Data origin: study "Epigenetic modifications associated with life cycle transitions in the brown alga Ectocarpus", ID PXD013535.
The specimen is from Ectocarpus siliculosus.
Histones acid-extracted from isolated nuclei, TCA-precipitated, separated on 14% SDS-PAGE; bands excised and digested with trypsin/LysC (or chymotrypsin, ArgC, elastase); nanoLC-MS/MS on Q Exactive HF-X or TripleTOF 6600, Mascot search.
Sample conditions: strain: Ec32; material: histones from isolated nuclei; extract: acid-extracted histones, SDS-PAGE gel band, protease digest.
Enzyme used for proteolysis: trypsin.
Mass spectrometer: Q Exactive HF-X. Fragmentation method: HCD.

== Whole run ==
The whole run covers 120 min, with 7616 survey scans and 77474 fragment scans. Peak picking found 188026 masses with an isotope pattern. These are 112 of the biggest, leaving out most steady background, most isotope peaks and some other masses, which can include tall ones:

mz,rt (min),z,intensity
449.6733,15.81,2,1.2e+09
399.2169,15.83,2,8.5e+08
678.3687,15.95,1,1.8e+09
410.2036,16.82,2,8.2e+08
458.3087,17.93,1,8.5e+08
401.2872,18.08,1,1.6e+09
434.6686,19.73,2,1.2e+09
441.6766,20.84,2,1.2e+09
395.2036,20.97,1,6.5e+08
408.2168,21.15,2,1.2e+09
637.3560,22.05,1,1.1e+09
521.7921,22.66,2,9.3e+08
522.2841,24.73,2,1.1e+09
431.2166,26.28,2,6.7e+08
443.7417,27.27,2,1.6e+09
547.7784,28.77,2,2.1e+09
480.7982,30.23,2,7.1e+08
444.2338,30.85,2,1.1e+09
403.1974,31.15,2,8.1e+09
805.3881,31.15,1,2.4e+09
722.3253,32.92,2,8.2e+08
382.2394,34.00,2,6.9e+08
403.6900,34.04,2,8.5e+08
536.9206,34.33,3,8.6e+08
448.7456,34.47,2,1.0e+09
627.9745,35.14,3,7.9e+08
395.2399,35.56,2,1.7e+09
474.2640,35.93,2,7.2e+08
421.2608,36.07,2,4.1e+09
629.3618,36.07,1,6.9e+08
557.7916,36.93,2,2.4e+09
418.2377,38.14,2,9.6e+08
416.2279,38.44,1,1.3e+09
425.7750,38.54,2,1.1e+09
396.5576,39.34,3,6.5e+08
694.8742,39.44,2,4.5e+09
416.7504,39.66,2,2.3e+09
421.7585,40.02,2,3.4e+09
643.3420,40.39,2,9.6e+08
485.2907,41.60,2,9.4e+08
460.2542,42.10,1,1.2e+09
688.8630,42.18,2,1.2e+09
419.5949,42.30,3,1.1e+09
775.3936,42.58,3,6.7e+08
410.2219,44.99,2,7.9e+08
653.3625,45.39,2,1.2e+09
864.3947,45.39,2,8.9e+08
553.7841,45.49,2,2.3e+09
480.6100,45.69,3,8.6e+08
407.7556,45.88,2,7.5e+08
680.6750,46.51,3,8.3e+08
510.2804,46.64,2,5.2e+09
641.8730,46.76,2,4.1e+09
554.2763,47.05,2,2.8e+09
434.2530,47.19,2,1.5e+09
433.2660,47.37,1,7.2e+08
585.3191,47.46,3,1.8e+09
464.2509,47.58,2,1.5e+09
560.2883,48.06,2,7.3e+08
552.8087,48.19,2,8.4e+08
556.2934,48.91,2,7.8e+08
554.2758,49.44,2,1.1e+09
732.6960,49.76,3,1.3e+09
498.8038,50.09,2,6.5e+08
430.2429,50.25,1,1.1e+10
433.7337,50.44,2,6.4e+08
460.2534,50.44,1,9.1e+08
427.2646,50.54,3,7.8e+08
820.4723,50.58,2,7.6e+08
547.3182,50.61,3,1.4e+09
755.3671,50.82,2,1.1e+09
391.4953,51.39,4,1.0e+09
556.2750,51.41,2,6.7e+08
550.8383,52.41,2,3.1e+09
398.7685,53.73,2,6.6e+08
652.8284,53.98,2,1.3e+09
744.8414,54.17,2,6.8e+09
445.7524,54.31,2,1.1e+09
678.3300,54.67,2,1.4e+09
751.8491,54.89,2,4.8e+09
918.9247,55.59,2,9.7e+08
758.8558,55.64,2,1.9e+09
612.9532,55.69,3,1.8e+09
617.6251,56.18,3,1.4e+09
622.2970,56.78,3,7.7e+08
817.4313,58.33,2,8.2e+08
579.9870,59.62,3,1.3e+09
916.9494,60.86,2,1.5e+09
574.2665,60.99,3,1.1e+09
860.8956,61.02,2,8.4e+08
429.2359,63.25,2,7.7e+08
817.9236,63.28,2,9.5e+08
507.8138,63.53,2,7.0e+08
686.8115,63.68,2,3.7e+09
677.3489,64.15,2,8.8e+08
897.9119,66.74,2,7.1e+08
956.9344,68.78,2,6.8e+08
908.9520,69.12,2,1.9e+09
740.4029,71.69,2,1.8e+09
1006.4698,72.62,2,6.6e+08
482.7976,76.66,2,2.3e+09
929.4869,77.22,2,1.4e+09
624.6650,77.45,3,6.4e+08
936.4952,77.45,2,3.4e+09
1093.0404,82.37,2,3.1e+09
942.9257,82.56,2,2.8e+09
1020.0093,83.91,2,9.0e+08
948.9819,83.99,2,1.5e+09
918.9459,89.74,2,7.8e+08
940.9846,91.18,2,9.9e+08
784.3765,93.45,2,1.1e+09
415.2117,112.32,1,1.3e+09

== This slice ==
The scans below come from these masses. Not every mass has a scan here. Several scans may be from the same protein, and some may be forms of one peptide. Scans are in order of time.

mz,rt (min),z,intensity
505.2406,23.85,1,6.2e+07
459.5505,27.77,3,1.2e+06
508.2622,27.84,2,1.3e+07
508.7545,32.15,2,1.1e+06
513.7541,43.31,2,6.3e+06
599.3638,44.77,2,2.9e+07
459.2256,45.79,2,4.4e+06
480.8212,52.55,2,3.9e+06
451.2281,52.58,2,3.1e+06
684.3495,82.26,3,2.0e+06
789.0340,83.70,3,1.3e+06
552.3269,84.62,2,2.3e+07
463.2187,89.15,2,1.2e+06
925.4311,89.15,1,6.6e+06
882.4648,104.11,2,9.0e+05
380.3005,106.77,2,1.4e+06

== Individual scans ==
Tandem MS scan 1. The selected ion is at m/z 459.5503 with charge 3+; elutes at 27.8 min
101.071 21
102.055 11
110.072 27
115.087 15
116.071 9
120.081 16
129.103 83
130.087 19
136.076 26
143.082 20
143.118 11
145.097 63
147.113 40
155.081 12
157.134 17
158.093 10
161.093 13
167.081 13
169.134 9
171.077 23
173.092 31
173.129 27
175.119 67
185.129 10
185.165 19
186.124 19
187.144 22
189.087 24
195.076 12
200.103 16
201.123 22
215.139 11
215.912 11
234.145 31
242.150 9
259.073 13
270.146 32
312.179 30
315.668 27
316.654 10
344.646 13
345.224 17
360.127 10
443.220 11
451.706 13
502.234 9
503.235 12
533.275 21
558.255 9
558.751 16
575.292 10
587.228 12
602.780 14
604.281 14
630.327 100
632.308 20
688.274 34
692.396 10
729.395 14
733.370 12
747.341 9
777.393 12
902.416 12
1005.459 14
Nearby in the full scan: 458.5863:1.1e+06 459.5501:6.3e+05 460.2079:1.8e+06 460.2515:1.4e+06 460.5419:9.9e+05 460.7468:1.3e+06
Proposed peptides:
1. TAAQC[+57.0215]LQHYER, probability 90%
Interpreted peaks:
| m/z | ion |
|---|---|
| 101.071 | imm(Q) |
| 102.055 | imm(E) |
| 110.072 | imm(H) |
| 136.076 | imm(Y) |
| 145.097 | a2 |
| 155.081 | b2-H2O |
| 158.093 | y1-NH3 |
| 173.092 | b2 |
| 175.119 | y1 |
| 503.235 | y7^2+ |
| 558.255 | y8-H2O^2+ |
| 558.751 | y8-NH3^2+ |
| 602.780 | y9^2+ |
| 604.281 | y4 |
| 1005.459 | y7 |

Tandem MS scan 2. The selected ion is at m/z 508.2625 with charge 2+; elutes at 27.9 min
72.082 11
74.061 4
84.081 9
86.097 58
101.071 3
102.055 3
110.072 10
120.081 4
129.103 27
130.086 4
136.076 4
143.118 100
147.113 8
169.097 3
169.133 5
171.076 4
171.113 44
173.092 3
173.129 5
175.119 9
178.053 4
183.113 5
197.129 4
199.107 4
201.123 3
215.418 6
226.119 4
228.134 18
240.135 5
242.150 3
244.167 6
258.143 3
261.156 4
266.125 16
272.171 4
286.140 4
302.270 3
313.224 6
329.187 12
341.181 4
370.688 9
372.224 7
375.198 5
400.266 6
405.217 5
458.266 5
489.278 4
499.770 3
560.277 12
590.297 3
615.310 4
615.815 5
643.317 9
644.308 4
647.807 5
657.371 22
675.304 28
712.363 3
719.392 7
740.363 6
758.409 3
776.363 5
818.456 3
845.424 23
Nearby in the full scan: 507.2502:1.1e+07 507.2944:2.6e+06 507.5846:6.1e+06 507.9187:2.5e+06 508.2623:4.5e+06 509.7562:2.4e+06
Proposed peptides:
1. GLGIDGQNNK, probability 99%
Interpreted peaks:
| m/z | ion |
|---|---|
| 84.081 | imm(K-NH3) |
| 86.097 | imm(L/I) |
| 101.071 | imm(Q) |
| 129.103 | y1-H2O |
| 130.086 | y1-NH3 |
| 143.118 | a2 |
| 147.113 | y1 |
| 171.113 | b2 |
| 228.134 | b3 |
| 261.156 | y2 |
| 286.140 | internal GID |
| 375.198 | y3 |
| 560.277 | y5 |
| 675.304 | y6 |

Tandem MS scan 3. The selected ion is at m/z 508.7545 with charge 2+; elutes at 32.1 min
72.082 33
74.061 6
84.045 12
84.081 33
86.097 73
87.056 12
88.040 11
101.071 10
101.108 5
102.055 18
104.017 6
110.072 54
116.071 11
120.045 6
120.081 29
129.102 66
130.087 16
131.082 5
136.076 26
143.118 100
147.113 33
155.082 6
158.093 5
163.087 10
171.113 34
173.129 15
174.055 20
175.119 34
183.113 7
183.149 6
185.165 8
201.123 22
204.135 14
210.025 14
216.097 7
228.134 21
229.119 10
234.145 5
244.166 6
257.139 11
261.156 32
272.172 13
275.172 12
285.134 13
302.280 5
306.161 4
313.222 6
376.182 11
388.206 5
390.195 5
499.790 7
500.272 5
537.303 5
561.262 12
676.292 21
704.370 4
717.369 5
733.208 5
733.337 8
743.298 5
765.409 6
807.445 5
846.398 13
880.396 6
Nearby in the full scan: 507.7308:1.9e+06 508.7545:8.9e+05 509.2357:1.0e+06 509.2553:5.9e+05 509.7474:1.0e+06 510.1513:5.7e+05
Relative to scan 2, this peptide measures about 0.98 Da heavier. The peaks in common include that scan's b2, b3, y1 and y2. Moved by the same mass: that scan's y3 to 376.182, y5 to 561.262, y6 to 676.292.
Proposed peptides:
1. GLGIDGQN[+0.9840]NK, probability 90%
Interpreted peaks:
| m/z | ion |
|---|---|
| 84.045 | imm(Q-NH3) |
| 84.081 | imm(K-NH3) |
| 86.097 | imm(L/I) |
| 87.056 | imm(N) |
| 88.040 | imm(D) |
| 101.071 | imm(Q) |
| 101.108 | imm(K) |
| 129.102 | y1-H2O |
| 130.087 | y1-NH3 |
| 143.118 | a2 |
| 147.113 | y1 |
| 171.113 | b2 |
| 228.134 | b3 |
| 261.156 | y2 |
| 376.182 | y3 |
| 561.262 | y5 |
| 676.292 | y6 |
| 846.398 | y8 |

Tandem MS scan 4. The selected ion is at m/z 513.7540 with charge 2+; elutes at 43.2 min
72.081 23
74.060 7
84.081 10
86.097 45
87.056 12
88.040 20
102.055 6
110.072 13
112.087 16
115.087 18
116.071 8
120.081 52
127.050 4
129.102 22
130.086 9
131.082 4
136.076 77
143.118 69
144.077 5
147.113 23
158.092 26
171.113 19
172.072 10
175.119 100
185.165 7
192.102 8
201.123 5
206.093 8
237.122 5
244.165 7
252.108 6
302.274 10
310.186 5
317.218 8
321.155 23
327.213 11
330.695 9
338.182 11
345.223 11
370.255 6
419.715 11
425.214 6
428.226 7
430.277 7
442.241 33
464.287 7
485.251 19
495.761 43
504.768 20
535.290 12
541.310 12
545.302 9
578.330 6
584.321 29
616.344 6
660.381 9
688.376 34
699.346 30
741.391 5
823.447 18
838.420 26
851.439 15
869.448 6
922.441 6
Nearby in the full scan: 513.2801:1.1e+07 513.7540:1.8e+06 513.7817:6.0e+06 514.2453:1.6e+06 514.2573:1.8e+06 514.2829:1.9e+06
Proposed peptides:
1. NGNYNFGLK, probability 99%
Interpreted peaks:
| m/z | ion |
|---|---|
| 84.081 | imm(K-NH3) |
| 86.097 | imm(L/I) |
| 87.056 | a1 |
| 120.081 | imm(F) |
| 129.102 | y1-H2O |
| 130.086 | y1-NH3 |
| 136.076 | imm(Y) |
| 144.077 | a2 |
| 147.113 | y1 |
| 172.072 | b2 |
| 317.218 | y3 |
| 428.226 | y7^2+ |
| 464.287 | y4 |
| 578.330 | y5 |
| 741.391 | y6 |
Likely interfering peptide: GLRDVFYR [z=2] - b2 171.113, y1 175.119, b3 327.213, y2 338.182, b4 442.241, y3 485.251, b5 541.310, y4 584.321, b6 688.376, y5 699.346, b7 851.439

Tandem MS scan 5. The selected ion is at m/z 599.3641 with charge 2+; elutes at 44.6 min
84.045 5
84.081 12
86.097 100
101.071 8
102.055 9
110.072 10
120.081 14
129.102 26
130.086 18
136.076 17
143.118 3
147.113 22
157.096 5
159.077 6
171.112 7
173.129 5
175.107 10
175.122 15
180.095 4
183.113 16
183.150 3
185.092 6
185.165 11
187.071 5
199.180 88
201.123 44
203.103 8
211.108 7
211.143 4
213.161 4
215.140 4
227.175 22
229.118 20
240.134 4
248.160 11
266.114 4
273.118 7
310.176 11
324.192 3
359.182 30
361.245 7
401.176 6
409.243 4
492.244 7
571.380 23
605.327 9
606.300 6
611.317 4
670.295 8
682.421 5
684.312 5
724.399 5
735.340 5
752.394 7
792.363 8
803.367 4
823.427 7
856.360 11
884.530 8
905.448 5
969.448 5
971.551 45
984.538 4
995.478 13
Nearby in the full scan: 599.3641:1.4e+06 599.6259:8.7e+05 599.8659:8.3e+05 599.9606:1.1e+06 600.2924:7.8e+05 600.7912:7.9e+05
Proposed peptides:
1. LISGQQPILTK, probability 99%
Interpreted peaks:
| m/z | ion |
|---|---|
| 84.045 | imm(Q-NH3) |
| 84.081 | imm(K-NH3) |
| 86.097 | imm(L/I) |
| 101.071 | imm(Q) |
| 129.102 | y1-H2O |
| 130.086 | y1-NH3 |
| 147.113 | y1 |
| 173.129 | internal IS-CO |
| 183.113 | internal IS-H2O |
| 183.150 | internal PI-CO |
| 199.180 | a2 |
| 201.123 | internal IS |
| 211.143 | internal PI |
| 215.140 | internal LT |
| 227.175 | b2 |
| 248.160 | y2 |
| 273.118 | internal SGQ |
| 361.245 | y3 |
| 401.176 | internal SGQQ |
| 571.380 | y5 |
| 724.399 | b7 |
| 971.551 | y9 |

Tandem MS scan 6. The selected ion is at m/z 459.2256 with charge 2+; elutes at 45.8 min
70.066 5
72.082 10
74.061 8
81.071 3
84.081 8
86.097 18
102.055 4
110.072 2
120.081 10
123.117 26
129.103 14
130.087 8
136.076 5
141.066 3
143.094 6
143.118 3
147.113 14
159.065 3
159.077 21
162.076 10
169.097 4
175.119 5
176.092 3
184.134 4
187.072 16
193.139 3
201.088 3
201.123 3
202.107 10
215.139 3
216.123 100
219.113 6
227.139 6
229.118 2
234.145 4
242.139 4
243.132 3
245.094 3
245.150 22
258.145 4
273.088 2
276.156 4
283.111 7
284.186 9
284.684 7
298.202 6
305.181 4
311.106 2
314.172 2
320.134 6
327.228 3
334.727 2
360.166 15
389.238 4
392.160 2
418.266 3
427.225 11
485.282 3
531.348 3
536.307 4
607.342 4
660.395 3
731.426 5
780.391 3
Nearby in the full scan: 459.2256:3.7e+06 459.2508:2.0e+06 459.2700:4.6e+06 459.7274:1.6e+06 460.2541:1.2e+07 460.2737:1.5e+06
Proposed peptides:
1. M[+15.9949]YAFLEK, probability 99%
Interpreted peaks:
| m/z | ion |
|---|---|
| 84.081 | imm(K-NH3) |
| 86.097 | imm(L/I) |
| 102.055 | imm(E) |
| 120.081 | imm(F) |
| 129.103 | y1-H2O |
| 130.087 | y1-NH3 |
| 136.076 | imm(Y) |
| 147.113 | y1 |
| 258.145 | y2-H2O |
| 276.156 | y2 |
| 283.111 | a2 |
| 311.106 | b2 |
| 389.238 | y3 |
| 427.225 | prec-CH4SO^2+ |
| 536.307 | y4 |
| 607.342 | y5 |

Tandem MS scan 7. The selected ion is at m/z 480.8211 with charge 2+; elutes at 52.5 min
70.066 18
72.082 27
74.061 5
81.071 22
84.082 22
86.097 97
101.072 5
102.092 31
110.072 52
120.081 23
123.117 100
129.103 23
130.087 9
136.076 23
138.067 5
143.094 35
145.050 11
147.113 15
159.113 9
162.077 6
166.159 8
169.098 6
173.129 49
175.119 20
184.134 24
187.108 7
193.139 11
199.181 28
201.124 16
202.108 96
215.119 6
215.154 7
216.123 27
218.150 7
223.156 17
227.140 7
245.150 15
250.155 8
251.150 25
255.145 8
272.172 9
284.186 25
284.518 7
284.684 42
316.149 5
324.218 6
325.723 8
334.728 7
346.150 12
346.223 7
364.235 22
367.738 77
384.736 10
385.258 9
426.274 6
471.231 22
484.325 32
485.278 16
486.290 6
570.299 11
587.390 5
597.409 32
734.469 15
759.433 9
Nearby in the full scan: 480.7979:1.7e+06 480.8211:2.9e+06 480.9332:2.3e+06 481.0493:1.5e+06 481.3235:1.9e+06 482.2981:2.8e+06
Proposed peptides:
1. LIHLVLPR, probability 99%
Interpreted peaks:
| m/z | ion |
|---|---|
| 70.066 | imm(P) |
| 72.082 | imm(V) |
| 86.097 | imm(L/I) |
| 110.072 | imm(H) |
| 175.119 | y1 |
| 199.181 | a2 |
| 255.145 | y2-NH3 |
| 272.172 | y2 |
| 346.223 | b3-H2O |
| 364.235 | b3 |
| 367.738 | y6^2+ |
| 385.258 | y3 |
| 484.325 | y4 |
| 597.409 | y5 |
| 734.469 | y6 |

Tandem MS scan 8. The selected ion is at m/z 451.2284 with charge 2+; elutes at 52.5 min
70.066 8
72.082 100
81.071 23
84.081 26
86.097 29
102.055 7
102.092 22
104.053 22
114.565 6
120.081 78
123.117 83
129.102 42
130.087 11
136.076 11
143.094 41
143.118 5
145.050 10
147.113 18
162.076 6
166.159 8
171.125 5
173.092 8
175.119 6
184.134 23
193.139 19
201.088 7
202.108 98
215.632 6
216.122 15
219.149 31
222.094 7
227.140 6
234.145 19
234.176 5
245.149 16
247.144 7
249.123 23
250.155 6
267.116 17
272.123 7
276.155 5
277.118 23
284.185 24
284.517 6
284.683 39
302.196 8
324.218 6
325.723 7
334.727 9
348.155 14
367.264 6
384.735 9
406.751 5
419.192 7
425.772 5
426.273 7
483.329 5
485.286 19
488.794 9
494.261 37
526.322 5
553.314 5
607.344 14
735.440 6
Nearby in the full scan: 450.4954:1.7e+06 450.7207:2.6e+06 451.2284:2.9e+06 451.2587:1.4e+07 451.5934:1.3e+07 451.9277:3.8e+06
Relative to scan 6, this peptide measures about 15.99 Da lighter. The peaks in common include scan 6's y1, y2 and y5.
Proposed peptides:
1. MYAFLEK, probability 95%
Interpreted peaks:
| m/z | ion |
|---|---|
| 84.081 | imm(K-NH3) |
| 86.097 | imm(L/I) |
| 102.055 | imm(E) |
| 104.053 | imm(M) |
| 120.081 | imm(F) |
| 129.102 | y1-H2O |
| 130.087 | y1-NH3 |
| 136.076 | imm(Y) |
| 147.113 | y1 |
| 267.116 | a2 |
| 276.155 | y2 |
| 607.344 | y5 |

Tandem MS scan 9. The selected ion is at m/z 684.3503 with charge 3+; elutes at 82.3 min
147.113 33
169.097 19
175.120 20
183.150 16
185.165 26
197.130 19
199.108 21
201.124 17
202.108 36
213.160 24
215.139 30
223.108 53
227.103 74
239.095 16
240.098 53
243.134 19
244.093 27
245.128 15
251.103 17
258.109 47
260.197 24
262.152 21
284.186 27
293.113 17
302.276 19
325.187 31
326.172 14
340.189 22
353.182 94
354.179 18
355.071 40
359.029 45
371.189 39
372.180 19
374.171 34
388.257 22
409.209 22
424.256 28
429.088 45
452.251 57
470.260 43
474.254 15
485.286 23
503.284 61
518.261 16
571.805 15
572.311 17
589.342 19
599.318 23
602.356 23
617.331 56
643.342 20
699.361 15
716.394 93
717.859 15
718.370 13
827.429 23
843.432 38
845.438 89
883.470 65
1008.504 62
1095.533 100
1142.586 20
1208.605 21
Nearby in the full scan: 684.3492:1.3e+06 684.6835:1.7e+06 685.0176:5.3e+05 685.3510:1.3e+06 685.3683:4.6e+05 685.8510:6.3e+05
Proposed peptides:
1. EQLVFPEISYENVDQIK, probability 99%
Interpreted peaks:
| m/z | ion |
|---|---|
| 147.113 | y1 |
| 185.165 | internal LV-CO |
| 199.108 | internal PE-CO |
| 201.124 | internal IS |
| 213.160 | internal LV |
| 215.139 | internal EI-CO |
| 223.108 | internal SY-CO |
| 227.103 | internal PE |
| 240.098 | b2-H2O |
| 243.134 | internal EI |
| 244.093 | internal EN |
| 245.128 | internal FP |
| 251.103 | internal SY |
| 258.109 | b2 |
| 260.197 | y2 |
| 293.113 | internal YE |
| 340.189 | internal PEI |
| 353.182 | b3-H2O |
| 371.189 | b3 |
| 374.171 | internal FPE |
| 388.257 | y3 |
| 452.251 | b4-H2O |
| 470.260 | b4 |
| 503.284 | y4 |
| 599.318 | b5-H2O |
| 602.356 | y5 |
| 617.331 | b5 |
| 699.361 | y6-NH3 |
| 716.394 | y6 |
| 717.859 | y12^2+ |
| 827.429 | y7-H2O |
| 843.432 | b7 |
| 845.438 | y7 |
| 1008.504 | y8 |
| 1095.533 | y9 |
| 1208.605 | y10 |

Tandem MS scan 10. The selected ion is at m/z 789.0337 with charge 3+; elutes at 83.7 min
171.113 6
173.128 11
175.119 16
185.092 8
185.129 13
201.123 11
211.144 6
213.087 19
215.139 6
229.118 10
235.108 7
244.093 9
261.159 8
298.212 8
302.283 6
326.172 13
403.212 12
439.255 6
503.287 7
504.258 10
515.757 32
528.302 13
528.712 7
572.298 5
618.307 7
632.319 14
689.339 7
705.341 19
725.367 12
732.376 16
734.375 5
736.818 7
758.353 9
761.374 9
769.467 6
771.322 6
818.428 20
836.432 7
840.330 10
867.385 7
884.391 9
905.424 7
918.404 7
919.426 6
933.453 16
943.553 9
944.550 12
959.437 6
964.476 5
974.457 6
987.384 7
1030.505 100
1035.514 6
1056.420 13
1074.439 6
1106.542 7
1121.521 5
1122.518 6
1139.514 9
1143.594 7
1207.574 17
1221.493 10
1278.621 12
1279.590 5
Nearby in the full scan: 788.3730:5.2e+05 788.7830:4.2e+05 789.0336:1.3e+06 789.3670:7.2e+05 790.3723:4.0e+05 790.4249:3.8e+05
Proposed peptides: unknown

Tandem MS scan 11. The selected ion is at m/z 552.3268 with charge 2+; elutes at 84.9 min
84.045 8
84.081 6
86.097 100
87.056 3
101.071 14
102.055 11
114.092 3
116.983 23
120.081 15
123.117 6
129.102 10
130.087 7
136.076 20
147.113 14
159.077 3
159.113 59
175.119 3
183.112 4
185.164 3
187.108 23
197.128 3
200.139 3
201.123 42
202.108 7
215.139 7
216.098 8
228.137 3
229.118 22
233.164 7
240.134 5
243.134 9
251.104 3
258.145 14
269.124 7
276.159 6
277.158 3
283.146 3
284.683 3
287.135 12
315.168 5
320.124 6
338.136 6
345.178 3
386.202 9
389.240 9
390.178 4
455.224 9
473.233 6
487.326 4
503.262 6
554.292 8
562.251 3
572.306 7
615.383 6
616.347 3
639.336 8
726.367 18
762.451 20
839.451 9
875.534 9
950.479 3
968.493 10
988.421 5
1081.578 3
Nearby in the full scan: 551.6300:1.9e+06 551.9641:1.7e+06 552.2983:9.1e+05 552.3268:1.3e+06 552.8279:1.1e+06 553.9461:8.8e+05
Proposed peptides:
1. DLIFQNLIK, probability 99%
Interpreted peaks:
| m/z | ion |
|---|---|
| 84.045 | imm(Q-NH3) |
| 84.081 | imm(K-NH3) |
| 86.097 | imm(L/I) |
| 87.056 | imm(N) |
| 101.071 | imm(Q) |
| 120.081 | imm(F) |
| 129.102 | y1-H2O |
| 130.087 | y1-NH3 |
| 147.113 | y1 |
| 201.123 | a2 |
| 229.118 | b2 |
| 390.178 | internal FQN |
| 487.326 | y4 |
| 503.262 | internal IFQN |
| 615.383 | y5 |
| 762.451 | y6 |
| 875.534 | y7 |

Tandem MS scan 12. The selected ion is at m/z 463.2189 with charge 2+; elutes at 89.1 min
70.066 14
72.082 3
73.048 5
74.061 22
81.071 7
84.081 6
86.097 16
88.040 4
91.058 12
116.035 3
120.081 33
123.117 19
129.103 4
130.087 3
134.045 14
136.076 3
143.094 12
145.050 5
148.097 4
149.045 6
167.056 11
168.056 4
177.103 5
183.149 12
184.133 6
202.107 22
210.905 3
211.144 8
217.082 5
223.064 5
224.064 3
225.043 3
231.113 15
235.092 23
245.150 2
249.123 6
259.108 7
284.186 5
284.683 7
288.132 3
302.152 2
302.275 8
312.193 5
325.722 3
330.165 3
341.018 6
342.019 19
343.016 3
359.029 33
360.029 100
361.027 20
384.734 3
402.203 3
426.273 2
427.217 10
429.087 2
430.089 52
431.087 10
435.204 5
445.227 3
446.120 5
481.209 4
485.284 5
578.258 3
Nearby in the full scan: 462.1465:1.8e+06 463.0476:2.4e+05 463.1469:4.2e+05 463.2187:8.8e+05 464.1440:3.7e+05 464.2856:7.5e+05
Proposed peptides:
1. EFGFPLTD, probability 98%
Interpreted peaks:
| m/z | ion |
|---|---|
| 70.066 | imm(P) |
| 74.061 | imm(T) |
| 86.097 | imm(L/I) |
| 88.040 | imm(D) |
| 116.035 | y1-H2O |
| 120.081 | imm(F) |
| 134.045 | y1 |
| 217.082 | y2-H2O |
| 235.092 | y2 |
| 249.123 | a2 |
| 259.108 | b2-H2O |
| 302.152 | internal GFP |
| 312.193 | internal PLT |
| 330.165 | y3-H2O |
| 427.217 | y4-H2O |
| 445.227 | y4 |
| 481.209 | b4 |
| 578.258 | b5 |

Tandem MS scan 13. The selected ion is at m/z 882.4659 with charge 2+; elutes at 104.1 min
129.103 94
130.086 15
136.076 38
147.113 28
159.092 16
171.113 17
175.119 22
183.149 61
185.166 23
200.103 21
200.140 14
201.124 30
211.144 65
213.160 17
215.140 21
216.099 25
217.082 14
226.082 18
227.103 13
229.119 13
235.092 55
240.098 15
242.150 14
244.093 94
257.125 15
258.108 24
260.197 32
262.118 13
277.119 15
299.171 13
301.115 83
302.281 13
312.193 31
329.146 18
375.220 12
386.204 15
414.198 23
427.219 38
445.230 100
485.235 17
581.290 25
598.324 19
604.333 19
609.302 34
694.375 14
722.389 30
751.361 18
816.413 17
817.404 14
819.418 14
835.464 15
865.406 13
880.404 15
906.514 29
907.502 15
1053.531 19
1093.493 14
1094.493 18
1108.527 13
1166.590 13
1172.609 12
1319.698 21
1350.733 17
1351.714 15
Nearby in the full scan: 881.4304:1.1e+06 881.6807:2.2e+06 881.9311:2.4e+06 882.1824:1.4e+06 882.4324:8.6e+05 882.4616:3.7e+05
Relative to scan 12, the neutral mass is about 838.49 Da heavier. The peaks in common include that scan's y2 and y4. Shifted by that mass: that scan's b4 to 1319.698 (b12 here).
Proposed peptides:
1. NEGIALLKEFGFPLTD, probability 99%
Interpreted peaks:
| m/z | ion |
|---|---|
| 216.099 | a2 |
| 217.082 | y2-H2O |
| 226.082 | b2-H2O |
| 235.092 | y2 |
| 242.150 | internal GIA |
| 244.093 | b2 |
| 301.115 | b3 |
| 312.193 | internal PLT |
| 386.204 | a4 |
| 414.198 | b4 |
| 427.219 | y4-H2O |
| 445.230 | y4 |
| 485.235 | b5 |
| 581.290 | b6-NH3 |
| 598.324 | b6 |
| 694.375 | b7-NH3 |
| 1053.531 | y9 |
| 1319.698 | b12 |
| 1350.733 | y12 |

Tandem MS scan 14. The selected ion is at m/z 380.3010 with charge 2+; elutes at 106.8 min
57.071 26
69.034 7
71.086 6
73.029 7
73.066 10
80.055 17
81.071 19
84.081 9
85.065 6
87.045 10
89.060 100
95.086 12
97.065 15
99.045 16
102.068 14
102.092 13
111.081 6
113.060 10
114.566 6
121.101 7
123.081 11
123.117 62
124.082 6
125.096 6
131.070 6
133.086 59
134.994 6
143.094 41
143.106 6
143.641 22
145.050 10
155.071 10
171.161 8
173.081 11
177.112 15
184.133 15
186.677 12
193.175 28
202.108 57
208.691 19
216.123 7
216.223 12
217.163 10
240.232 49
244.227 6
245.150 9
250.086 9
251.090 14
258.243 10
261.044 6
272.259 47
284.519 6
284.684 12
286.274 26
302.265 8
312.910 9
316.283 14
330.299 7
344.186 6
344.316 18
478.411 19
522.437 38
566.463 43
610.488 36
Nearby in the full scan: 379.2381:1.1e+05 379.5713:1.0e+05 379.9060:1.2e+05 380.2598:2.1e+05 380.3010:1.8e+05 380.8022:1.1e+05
Proposed peptides: no reliable match

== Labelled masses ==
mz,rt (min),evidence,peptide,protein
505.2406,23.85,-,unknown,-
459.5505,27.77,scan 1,TAAQC[+57.0215]LQHYER,Uncharacterized protein (D7FHV1)
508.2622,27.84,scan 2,GLGIDGQNNK,rpl5
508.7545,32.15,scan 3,GLGIDGQN[+0.9840]NK,rpl5
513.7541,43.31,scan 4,NGNYNFGLK,rpl5
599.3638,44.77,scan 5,LISGQQPILTK,rpl5
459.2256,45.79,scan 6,M[+15.9949]YAFLEK,rpl5
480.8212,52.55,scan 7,LIHLVLPR,rpl5
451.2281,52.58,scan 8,MYAFLEK,rpl5
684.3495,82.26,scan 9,EQLVFPEISYENVDQIK,rpl5
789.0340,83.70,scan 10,unknown,-
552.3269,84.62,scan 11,DLIFQNLIK,rpl5
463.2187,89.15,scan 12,EFGFPLTD,rpl5
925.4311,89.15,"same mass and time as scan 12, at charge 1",EFGFPLTD,rpl5
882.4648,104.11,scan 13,NEGIALLKEFGFPLTD,rpl5
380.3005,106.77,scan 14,unknown,-

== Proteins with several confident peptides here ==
- Scans 2, 3, 4, 5, 6, 7, 8, 9, 11, 12 and 13: 9 peptides of 50S ribosomal protein L5, chloroplastic (rpl5, D1J740). These scans cover residues 18-26, 47-56, 67-77, 104-118, 133-158 and 172-187 of its 187 residues.